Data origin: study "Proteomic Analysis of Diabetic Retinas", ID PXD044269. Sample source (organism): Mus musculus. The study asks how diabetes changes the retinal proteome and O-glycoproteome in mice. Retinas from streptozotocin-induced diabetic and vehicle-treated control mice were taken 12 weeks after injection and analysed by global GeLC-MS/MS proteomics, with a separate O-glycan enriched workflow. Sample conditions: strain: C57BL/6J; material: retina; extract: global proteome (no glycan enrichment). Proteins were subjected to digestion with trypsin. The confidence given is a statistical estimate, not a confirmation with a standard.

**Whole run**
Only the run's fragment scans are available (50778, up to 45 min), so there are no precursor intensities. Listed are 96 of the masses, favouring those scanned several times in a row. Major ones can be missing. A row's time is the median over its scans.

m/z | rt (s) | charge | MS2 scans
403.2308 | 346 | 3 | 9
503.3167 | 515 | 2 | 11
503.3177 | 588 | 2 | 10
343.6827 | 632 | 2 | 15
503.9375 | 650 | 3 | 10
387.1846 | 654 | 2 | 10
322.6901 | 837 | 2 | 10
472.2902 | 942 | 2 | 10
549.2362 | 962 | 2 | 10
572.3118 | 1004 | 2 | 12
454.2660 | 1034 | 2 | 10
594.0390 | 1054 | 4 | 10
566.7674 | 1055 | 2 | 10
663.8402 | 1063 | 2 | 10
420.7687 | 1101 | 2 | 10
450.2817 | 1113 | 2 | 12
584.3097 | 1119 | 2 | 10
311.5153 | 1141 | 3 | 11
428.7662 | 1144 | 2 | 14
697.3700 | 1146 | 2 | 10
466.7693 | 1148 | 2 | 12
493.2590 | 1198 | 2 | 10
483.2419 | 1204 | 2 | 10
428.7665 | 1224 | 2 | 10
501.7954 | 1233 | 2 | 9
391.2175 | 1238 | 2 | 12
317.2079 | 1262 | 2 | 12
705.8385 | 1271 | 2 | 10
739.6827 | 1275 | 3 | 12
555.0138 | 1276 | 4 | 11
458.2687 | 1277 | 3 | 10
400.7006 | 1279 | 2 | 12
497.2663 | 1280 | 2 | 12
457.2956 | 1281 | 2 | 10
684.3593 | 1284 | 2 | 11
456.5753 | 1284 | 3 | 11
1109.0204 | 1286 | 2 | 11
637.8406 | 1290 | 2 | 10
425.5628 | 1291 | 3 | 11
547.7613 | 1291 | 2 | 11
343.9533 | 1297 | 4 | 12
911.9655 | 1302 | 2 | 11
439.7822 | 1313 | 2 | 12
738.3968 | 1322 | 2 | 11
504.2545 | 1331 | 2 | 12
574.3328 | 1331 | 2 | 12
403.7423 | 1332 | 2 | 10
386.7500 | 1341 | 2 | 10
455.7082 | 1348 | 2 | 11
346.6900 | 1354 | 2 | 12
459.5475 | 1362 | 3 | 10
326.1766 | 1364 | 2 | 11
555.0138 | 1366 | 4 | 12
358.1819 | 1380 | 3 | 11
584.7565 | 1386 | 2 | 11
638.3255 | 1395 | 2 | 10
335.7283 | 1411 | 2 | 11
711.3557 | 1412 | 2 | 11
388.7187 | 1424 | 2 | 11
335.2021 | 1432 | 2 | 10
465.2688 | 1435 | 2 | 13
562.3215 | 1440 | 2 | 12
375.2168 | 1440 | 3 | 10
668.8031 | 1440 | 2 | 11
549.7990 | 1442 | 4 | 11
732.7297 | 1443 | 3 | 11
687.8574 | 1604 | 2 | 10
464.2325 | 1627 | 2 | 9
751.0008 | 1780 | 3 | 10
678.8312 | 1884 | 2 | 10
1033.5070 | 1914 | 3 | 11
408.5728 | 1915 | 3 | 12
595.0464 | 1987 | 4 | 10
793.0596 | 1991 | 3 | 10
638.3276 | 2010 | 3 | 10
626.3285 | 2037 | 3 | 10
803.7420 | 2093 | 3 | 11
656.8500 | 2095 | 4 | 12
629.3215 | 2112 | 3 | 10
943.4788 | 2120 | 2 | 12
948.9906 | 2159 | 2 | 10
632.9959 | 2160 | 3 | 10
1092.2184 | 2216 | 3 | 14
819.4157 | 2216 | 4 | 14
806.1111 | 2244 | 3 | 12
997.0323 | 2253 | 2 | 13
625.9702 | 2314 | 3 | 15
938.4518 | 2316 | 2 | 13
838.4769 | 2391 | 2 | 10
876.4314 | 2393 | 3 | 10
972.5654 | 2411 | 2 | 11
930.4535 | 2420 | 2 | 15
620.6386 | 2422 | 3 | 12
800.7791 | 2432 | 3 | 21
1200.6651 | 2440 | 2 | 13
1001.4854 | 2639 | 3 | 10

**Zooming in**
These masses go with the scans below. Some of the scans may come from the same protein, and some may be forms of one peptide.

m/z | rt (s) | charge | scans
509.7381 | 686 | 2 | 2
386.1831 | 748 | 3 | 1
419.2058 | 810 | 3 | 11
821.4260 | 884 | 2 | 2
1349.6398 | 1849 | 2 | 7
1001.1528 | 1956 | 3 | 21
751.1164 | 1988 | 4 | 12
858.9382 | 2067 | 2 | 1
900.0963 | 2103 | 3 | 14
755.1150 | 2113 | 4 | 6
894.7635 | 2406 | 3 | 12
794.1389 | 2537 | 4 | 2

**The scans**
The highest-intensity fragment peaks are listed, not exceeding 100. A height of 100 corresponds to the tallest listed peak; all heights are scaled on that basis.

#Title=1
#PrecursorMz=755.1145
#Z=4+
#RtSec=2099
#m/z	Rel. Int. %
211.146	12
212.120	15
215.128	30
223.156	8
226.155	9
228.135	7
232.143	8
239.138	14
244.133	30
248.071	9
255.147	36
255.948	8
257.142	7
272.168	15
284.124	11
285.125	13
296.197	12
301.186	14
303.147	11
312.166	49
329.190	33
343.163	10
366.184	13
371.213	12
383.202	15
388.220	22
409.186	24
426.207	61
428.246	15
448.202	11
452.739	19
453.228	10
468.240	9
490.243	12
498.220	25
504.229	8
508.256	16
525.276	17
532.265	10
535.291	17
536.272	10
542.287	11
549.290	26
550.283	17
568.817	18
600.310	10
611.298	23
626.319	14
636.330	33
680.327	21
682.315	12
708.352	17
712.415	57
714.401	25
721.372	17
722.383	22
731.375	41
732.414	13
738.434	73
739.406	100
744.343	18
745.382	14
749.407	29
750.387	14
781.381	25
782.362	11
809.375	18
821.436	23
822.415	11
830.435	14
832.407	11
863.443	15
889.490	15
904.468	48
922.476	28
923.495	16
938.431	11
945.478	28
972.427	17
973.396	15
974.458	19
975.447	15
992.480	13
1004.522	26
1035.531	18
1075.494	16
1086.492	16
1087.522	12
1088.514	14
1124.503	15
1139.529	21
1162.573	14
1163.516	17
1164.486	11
Peptide call: YRLPSNVDQSALSC(cam)SLSADGM(ox)LTFSGPK [90%]
Source protein: Alpha-crystallin A chain (Cryaa, P24622)
Interpreted peaks: y3 (301.186); y4 (388.220); y5 (535.291); y6 (636.330); y7 (749.407); y11 (1139.529); b6 (731.375); b7 (830.435); b8 (945.478); y2-H2O (226.155); y9-H2O++ (468.240); y12-CH4SO (1162.573); b2-NH3 (303.147); b4-NH3++ (257.142); b5-NH3 (600.310)

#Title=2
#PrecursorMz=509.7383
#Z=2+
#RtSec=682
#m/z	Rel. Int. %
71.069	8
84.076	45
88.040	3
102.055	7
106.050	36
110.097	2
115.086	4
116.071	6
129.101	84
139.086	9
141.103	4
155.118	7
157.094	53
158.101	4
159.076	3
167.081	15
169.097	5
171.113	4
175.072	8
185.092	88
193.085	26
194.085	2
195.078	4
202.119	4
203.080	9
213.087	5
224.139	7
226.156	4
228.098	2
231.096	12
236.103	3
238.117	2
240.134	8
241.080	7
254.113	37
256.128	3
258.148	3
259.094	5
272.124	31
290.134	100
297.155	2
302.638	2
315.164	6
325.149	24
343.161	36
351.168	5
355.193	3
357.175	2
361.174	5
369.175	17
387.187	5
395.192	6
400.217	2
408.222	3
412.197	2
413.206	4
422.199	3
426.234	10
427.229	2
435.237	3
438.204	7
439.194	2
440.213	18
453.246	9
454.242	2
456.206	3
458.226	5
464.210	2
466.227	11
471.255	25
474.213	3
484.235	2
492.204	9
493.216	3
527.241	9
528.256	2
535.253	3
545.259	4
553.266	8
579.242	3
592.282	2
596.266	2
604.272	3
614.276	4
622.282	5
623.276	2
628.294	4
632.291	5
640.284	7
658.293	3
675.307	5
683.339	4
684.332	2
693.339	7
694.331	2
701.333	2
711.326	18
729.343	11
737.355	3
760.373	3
Peptide call: EEKPSSAPSS [99%]
Source protein: Alpha-crystallin A chain (Cryaa, P24622)
Interpreted peaks: y1 (106.050); y2 (193.085); y3 (290.134); y4 (361.174); y7 (632.291); y8 (760.373); b2 (259.094); b3 (387.187); b4 (484.235); b6 (658.293); b7 (729.343); y1-H2O (88.040); y2-H2O (175.072); y3-H2O (272.124); y4-H2O (343.161); y7-H2O (614.276); b2-H2O (241.080); b3-H2O (369.175); b4-H2O (466.227); b5-H2O (553.266); b6-H2O (640.284); b7-H2O (711.326); a1 (102.055); a2 (231.096); int(SAP-H2O) (238.117); int(SAP) (256.128); int(KPSS) (400.217); int(PSSAP) (440.213)

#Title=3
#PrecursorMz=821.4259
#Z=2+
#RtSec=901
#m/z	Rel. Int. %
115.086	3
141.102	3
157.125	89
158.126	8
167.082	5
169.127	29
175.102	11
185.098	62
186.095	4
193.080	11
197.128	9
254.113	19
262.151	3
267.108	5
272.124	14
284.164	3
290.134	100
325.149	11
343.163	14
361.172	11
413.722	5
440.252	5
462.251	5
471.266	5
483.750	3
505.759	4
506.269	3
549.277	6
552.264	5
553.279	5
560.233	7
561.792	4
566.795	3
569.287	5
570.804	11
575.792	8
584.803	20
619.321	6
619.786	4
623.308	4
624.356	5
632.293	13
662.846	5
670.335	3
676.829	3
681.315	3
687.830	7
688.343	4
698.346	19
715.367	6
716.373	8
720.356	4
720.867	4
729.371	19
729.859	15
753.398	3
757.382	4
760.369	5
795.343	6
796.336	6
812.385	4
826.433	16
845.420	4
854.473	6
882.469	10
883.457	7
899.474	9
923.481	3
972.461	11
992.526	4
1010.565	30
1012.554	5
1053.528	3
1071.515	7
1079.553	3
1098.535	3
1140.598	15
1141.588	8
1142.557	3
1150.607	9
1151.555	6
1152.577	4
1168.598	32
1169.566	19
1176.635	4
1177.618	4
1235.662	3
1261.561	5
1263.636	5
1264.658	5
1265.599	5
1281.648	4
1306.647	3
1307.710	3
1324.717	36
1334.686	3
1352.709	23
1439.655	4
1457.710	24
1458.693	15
Compared with scan 2, the neutral mass is about 623.38 Da heavier. Shared peaks include scan 2's y2, y3, y4, y7 and y8. Shifted by that mass: that scan's b2 to 882.469 (b8 here), b3 to 1010.565 (b9 here), b7 to 1352.709 (b13 here).
Peptide call: AIPVSREEKPSSAPSS [90%]
Source protein: Alpha-crystallin A chain (Cryaa, P24622)
Interpreted peaks: y2 (193.080); y3 (290.134); y4 (361.172); y7 (632.293); y8 (760.369); y14 (1457.710); y14++ (729.371); b8 (882.469); b9 (1010.565); b13 (1352.709); y3-H2O (272.124); y4-H2O (343.163); y14-H2O++ (720.356); b11-H2O (1176.635); b11-NH3 (1177.618); b12-NH3 (1264.658); b13-H2O (1334.686); b14-H2O++ (716.373); a8 (854.473); a13 (1324.717); int(PVSREE) (698.346)

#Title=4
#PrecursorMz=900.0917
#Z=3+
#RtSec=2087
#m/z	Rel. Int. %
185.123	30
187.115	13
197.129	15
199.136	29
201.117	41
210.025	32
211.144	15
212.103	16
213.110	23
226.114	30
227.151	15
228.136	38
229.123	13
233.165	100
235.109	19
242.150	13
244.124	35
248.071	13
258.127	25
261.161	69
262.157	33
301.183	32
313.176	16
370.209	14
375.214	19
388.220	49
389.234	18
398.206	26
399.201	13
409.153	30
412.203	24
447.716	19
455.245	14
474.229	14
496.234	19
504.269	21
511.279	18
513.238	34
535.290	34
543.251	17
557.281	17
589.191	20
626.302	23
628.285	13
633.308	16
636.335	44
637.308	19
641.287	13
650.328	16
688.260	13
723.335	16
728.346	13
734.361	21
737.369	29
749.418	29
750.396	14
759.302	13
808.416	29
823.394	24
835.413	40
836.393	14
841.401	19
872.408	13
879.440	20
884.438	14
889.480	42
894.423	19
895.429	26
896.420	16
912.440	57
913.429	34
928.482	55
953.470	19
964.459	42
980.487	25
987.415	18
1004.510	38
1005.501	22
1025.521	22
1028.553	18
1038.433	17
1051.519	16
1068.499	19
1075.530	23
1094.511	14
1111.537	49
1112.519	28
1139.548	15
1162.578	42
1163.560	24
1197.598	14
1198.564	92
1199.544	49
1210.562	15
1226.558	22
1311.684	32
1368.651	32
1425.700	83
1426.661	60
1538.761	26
Relative to scan 1, the neutral mass is about 319.18 Da lighter. Recurring here: scan 1's y3, y4, y5, y6, y7 and y11. Shifted by that mass: scan 1's b8 to 626.302 (b6 here).
Peptide call: LPSNVDQSALSC(cam)SLSADGM(ox)LTFSGPK [99%]
Source protein: Alpha-crystallin A chain (Cryaa, P24622)
Interpreted peaks: y3 (301.183); y4 (388.220); y5 (535.290); y6 (636.335); y7 (749.418); y7++ (375.214); y9 (953.470); y10 (1068.499); y11 (1139.548); y12 (1226.558); y14 (1426.661); y21++ (1094.511); b2 (211.144); b5 (511.279); b6 (626.302); b8 (841.401); b9 (912.440); b10 (1025.521); y4-H2O (370.209); y8-NH3 (879.440); y9-CH4SO (889.480); y12-CH4SO (1162.578); y19-NH3++ (964.459); b8-H2O (823.394); b9-NH3 (895.429); a9 (884.438); parent-NH3+++ (894.423); int(PSNVDQ) (641.287)

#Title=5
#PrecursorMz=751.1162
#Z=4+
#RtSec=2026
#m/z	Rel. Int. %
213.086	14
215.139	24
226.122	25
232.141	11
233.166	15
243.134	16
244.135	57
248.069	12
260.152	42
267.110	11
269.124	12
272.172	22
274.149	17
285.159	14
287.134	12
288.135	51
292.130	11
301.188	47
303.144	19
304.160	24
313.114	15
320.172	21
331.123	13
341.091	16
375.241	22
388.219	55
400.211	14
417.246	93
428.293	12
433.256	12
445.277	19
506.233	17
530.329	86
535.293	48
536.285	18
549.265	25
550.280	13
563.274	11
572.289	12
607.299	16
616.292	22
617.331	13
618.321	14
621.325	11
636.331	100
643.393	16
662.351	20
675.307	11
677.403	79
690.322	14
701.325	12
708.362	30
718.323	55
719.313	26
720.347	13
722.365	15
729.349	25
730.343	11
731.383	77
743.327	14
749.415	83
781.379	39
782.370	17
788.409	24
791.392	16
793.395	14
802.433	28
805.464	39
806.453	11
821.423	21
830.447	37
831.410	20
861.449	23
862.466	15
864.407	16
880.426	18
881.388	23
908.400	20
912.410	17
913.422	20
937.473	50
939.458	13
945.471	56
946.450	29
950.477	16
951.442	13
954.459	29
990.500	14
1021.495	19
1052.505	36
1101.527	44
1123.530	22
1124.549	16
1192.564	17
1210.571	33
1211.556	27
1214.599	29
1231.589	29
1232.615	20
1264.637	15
Against scan 1, this peptide measures about 15.99 Da lighter. The peaks in common include that scan's b6, b7, b8, y3, y4, y5, y6 and y7. Shifted by that mass: scan 1's y11 to 1123.530.
Peptide call: YRLPSNVDQSALSC(cam)SLSADGMLTFSGPK [99%]
Source protein: Alpha-crystallin A chain (Cryaa, P24622)
Interpreted peaks: y3 (301.188); y4 (388.219); y5 (535.293); y6 (636.331); y7 (749.415); y9 (937.473); y10 (1052.505); y11 (1123.530); y12 (1210.571); b2 (320.172); b3 (433.256); b5 (617.331); b6 (731.383); b7 (830.447); b8 (945.471); b11 (1231.589); b11++ (616.292); y6-H2O (618.321); y8-H2O (862.466); y12-H2O (1192.564); b2-NH3 (303.144); b11-NH3 (1214.599); b11-H2O++ (607.299); int(QSA-H2O) (269.124); int(QSA) (287.134); int(FSG) (292.130); int(DQS-H2O) (313.114); int(DQS) (331.123)

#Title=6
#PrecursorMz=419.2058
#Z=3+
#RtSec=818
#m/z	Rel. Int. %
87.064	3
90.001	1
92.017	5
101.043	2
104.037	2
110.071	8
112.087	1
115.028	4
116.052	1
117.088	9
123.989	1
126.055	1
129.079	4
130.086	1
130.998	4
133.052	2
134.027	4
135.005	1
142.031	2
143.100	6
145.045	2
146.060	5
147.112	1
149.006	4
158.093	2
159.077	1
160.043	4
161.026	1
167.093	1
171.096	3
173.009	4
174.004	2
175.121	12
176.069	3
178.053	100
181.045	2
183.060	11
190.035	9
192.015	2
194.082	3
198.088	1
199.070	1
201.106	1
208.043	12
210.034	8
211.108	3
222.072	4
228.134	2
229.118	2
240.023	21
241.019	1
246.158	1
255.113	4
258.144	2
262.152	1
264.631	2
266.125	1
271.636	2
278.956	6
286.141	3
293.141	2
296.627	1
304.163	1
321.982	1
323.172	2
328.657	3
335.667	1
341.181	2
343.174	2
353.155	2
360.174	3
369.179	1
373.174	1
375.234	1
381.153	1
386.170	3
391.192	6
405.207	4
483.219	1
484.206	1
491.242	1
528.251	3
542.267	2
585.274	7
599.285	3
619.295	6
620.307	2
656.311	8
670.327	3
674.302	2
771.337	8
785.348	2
Peptide call: VQSGLDAGHSER [99%]
Source protein: Alpha-crystallin A chain (Cryaa, P24622)
Interpreted peaks: y1 (175.121); y2 (304.163); y3 (391.192); y4 (528.251); y4++ (264.631); y5 (585.274); y5++ (293.141); y6 (656.311); y6++ (328.657); y7 (771.337); y7++ (386.170); b2 (228.134); y1-NH3 (158.093); b2-NH3 (211.108); imm. H (110.071); imm. R-NH3 (112.087)

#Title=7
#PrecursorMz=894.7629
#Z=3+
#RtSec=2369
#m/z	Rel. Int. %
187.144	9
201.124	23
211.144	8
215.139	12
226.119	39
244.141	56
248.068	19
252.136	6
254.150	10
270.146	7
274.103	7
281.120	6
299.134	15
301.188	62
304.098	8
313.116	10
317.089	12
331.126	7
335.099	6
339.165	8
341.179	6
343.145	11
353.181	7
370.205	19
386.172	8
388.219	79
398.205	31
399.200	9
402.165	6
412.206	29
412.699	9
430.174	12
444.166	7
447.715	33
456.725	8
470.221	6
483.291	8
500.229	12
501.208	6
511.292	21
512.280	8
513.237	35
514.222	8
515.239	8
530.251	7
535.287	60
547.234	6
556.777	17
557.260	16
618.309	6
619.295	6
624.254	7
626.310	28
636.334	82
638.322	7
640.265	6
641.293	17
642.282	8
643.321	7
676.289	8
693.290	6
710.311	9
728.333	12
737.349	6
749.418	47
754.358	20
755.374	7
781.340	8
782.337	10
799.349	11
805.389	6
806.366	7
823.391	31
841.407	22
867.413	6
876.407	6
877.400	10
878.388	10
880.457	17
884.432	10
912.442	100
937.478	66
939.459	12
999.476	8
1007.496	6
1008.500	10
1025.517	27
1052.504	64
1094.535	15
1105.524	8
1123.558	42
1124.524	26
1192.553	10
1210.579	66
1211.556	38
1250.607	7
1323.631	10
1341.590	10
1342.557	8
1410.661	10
Relative to scan 4, the neutral mass is about 15.99 Da lighter. Recurring here: that scan's b8, b9, b10, y3, y4, y5, y6 and y7. Shifted by that mass: scan 4's y9 to 937.478, y10 to 1052.504, y11 to 1123.558, y12 to 1210.579.
Peptide call: LPSNVDQSALSC(cam)SLSADGMLTFSGPK [99%]
Source protein: Alpha-crystallin A chain (Cryaa, P24622)
Interpreted peaks: y3 (301.188); y4 (388.219); y5 (535.287); y6 (636.334); y7 (749.418); y8 (880.457); y9 (937.478); y10 (1052.504); y11 (1123.558); y12 (1210.579); b2 (211.144); b5 (511.292); b6 (626.310); b8 (841.407); b9 (912.442); b10 (1025.517); y4-H2O (370.205); y11-H2O (1105.524); y12-H2O (1192.553); y17-NH3++ (877.400); b7-NH3 (737.349); b8-H2O (823.391); b10-NH3 (1008.500); b11-H2O (1094.535); b13-H2O (1341.590); a5 (483.291); int(LT-CO) (187.144); int(LS) (201.124); int(LT) (215.139); int(SC(cam)) (248.068); int(SAD) (274.103); int(PSN) (299.134); int(DGM) (304.098); int(DQS-H2O) (313.116); int(DQS) (331.126); int(PSNV) (398.205); int(DQSA) (402.165); int(PSNVDQ) (641.293)

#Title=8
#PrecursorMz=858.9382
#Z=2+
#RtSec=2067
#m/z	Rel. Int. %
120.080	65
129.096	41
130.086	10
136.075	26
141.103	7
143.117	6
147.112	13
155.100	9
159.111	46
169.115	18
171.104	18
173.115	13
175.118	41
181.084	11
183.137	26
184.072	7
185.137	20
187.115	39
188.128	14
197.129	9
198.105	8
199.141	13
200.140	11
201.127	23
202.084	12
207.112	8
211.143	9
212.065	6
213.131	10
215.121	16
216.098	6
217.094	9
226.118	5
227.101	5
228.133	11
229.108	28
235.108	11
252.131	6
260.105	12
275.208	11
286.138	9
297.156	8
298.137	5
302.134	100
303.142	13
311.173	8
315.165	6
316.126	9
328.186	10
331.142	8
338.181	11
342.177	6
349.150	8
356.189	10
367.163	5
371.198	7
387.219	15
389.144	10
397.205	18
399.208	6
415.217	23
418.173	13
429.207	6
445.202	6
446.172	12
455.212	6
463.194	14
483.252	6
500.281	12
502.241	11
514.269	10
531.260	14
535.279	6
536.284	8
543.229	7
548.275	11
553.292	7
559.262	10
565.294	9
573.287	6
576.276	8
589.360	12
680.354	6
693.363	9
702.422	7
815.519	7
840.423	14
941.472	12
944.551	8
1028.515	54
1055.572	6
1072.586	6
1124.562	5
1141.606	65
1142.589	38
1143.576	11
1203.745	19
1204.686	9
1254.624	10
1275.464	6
Peptide call: FSNNIISTFQNLYR [99%]
Source protein: SR-related and CTD-associated factor 8 (Scaf8, Q6DID3)
Interpreted peaks: y1 (175.118); y2 (338.181); y5 (693.363); y6 (840.423); y7 (941.472); y8 (1028.515); y9 (1141.606); b2 (235.108); b3 (349.150); b4 (463.194); b5 (576.276); y4-NH3 (548.275); y9-NH3 (1124.562); b2-H2O (217.094); b3-H2O (331.142); b4-NH3 (446.172); a2 (207.112); int(SNN) (316.126); int(NNI) (342.177); int(SNNI) (429.207); imm. F (120.080); imm. Y (136.075)

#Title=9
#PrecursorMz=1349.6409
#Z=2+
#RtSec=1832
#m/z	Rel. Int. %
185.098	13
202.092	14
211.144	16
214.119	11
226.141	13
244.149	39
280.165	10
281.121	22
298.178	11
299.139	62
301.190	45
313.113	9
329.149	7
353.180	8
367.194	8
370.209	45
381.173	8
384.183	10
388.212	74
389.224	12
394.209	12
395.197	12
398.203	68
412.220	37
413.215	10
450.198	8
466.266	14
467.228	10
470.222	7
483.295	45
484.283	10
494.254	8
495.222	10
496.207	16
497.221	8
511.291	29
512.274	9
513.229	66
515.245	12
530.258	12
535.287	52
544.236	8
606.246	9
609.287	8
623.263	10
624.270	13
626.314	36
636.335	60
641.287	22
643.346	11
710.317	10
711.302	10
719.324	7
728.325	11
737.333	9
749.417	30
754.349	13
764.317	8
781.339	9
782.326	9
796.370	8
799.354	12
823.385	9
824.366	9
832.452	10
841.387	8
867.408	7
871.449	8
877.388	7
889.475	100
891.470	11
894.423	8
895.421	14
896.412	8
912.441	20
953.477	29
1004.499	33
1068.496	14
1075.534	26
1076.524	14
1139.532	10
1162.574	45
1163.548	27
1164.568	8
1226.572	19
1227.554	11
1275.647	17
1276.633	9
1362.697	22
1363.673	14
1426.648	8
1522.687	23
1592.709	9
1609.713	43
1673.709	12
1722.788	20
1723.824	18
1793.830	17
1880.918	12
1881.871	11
The same neutral mass as scan 4, at another charge, but 4 min earlier. The peaks in common include scan 4's y3, y5, y6, y7, y9, y10, y11 and y12.
Peptide call: LPSNVDQSALSC(cam)SLSADGM(ox)LTFSGPK [99%]
Source protein: Alpha-crystallin A chain (Cryaa, P24622)
Interpreted peaks: y3 (301.190); y5 (535.287); y6 (636.335); y7 (749.417); y9 (953.477); y10 (1068.496); y11 (1139.532); y12 (1226.572); b2 (211.144); b3 (298.178); b4 (412.220); b5 (511.291); b6 (626.314); b9 (912.441); y4-H2O (370.209); y8-CH4SO (832.452); y9-CH4SO (889.475); y10-CH4SO (1004.499); y11-CH4SO (1075.534); y12-CH4SO (1162.574); y14-CH4SO (1362.697); y19-CH4SO (1880.918); b3-H2O (280.165); b4-H2O (394.209); b4-NH3 (395.197); b5-NH3 (494.254); b6-NH3 (609.287); b8-H2O (823.385); b9-H2O (894.423); b9-NH3 (895.421); a5 (483.295); int(PSNV) (398.203); int(PSNVD) (513.229); int(PSNVDQ) (641.287)

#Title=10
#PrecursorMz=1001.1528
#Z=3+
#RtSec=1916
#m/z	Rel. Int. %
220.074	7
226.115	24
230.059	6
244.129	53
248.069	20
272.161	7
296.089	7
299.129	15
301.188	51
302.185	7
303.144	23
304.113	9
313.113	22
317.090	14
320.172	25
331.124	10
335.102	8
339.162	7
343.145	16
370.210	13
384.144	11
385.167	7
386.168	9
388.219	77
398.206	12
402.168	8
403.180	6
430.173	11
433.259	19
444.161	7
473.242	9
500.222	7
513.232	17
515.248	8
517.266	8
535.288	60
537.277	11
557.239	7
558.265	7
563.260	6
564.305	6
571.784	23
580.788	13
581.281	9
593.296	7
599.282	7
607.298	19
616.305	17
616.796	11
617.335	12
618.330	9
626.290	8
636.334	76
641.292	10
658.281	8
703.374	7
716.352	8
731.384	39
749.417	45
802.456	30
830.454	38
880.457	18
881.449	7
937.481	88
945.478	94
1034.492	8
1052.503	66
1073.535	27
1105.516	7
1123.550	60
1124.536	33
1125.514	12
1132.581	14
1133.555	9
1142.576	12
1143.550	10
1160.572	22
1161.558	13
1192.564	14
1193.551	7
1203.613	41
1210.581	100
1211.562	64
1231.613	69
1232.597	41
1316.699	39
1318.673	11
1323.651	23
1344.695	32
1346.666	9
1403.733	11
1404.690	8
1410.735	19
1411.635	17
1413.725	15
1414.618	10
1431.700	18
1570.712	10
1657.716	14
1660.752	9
The same neutral mass as scan 5, at another charge, but 2 min earlier. Recurring here: that scan's y4, y5, y6, y7, y9, y10, y11 and y12.
Peptide call: YRLPSNVDQSALSC(cam)SLSADGMLTFSGPK [99%]
Source protein: Alpha-crystallin A chain (Cryaa, P24622)
Interpreted peaks: y3 (301.188); y4 (388.219); y5 (535.288); y6 (636.334); y7 (749.417); y8 (880.457); y9 (937.481); y10 (1052.503); y11 (1123.550); y12 (1210.581); y13 (1323.651); y15 (1570.712); b2 (320.172); b3 (433.259); b5 (617.335); b6 (731.384); b7 (830.454); b8 (945.478); b8++ (473.242); b9 (1073.535); b9++ (537.277); b10 (1160.572); b10++ (580.788); b11 (1231.613); b11++ (616.305); b12 (1344.695); b13 (1431.700); b13++ (716.352); y4-H2O (370.210); y6-H2O (618.330); y10-H2O (1034.492); y11-H2O (1105.516); y12-H2O (1192.564); y12-NH3 (1193.551); b2-NH3 (303.144); b10-H2O (1142.576); b10-NH3 (1143.550); b10-H2O++ (571.784); b11-H2O++ (607.298); b13-H2O (1413.725); b15-H2O (1660.752); a7 (802.456); a10 (1132.581); a11 (1203.613); a12 (1316.699); a13 (1403.733); int(SC(cam)-CO) (220.074); int(SC(cam)-H2O) (230.059); int(SC(cam)) (248.069); int(SAL) (272.161); int(DQS-H2O) (313.113); int(SC(cam)S-H2O) (317.090); int(DQS) (331.124); int(SC(cam)S) (335.102); int(PSNV) (398.206); int(PSNVD) (513.232); int(PSNVDQ) (641.292)

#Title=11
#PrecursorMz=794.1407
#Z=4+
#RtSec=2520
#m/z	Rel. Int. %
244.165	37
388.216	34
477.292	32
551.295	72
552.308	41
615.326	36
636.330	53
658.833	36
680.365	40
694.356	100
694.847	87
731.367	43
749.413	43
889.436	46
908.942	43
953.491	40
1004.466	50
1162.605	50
Compared with scan 1, this peptide measures about 156.10 Da heavier. Recurring here: that scan's y4, y6 and y7.
Peptide call: RYRLPSNVDQSALSC(cam)SLSADGM(ox)LTFSGPK [90%]
Source protein: Alpha-crystallin A chain (Cryaa, P24622)
Interpreted peaks: y2 (244.165); y4 (388.216); y6 (636.330); y7 (749.413); y9 (953.491); b9++ (551.295); b10++ (615.326); b11++ (658.833); b12++ (694.356); b16-H2O++ (908.942)

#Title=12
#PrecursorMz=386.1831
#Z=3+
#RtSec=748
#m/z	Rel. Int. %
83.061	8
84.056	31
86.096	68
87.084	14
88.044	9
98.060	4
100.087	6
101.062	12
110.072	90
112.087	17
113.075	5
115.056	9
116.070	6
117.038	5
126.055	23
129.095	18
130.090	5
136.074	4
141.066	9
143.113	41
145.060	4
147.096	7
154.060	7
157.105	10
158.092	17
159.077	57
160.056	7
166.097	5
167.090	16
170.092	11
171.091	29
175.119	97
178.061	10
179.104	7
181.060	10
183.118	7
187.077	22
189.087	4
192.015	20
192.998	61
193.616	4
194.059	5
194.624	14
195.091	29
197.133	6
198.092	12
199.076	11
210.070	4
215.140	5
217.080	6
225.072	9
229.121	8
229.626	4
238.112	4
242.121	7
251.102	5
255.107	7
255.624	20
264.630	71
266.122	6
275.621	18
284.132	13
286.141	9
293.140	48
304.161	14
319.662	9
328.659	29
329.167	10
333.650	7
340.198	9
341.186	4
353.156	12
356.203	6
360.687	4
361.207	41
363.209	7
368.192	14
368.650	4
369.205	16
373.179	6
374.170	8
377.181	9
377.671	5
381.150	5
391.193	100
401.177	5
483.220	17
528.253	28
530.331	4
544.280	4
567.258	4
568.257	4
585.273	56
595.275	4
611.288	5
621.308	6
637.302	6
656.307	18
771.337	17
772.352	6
Relative to scan 6, this peptide measures about 99.07 Da lighter. Recurring here: scan 6's y3, y4, y4++, y5, y5++, y6, y6++ and y7.
Peptide call: QSGLDAGHSER [99%]
Source protein: Alpha-crystallin A chain (Cryaa, P24622)
Interpreted peaks: y1 (175.119); y2 (304.161); y3 (391.193); y4 (528.253); y4++ (264.630); y5 (585.273); y5++ (293.140); y6 (656.307); y6++ (328.659); y7 (771.337); y1-NH3 (158.092); y3-H2O (373.179); y3-NH3 (374.170); y4-H2O++ (255.624); y5-H2O (567.258); y5-H2O++ (284.132); b3-H2O (255.107); b4-H2O (368.192); b5-H2O (483.220); int(SG) (145.060); int(SE-CO) (189.087); int(SE) (217.080); int(GLD) (286.141); int(AGHS) (353.156); int(DAGH) (381.150); imm. L/I (86.096); imm. H (110.072); imm. R-NH3 (112.087)

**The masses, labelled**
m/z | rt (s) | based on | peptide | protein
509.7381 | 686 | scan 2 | EEKPSSAPSS | Cryaa
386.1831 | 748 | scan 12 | QSGLDAGHSER | Cryaa
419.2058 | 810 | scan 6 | VQSGLDAGHSER | Cryaa
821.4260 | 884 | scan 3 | AIPVSREEKPSSAPSS | Cryaa
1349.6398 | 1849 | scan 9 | LPSNVDQSALSC(cam)SLSADGM(ox)LTFSGPK | Cryaa
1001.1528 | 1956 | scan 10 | YRLPSNVDQSALSC(cam)SLSADGMLTFSGPK | Cryaa
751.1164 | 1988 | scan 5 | YRLPSNVDQSALSC(cam)SLSADGMLTFSGPK | Cryaa
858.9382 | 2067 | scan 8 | FSNNIISTFQNLYR | Scaf8
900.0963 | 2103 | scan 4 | LPSNVDQSALSC(cam)SLSADGM(ox)LTFSGPK | Cryaa
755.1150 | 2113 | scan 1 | YRLPSNVDQSALSC(cam)SLSADGM(ox)LTFSGPK | Cryaa
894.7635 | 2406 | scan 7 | LPSNVDQSALSC(cam)SLSADGMLTFSGPK | Cryaa
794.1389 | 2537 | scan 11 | RYRLPSNVDQSALSC(cam)SLSADGM(ox)LTFSGPK | Cryaa

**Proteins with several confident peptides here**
- Scans 1, 2, 3, 4, 5, 6, 7, 9, 10, 11 and 12: 7 peptides of Alpha-crystallin A chain (Cryaa, P24622). These scans cover residues 140-196 of its 196 residues.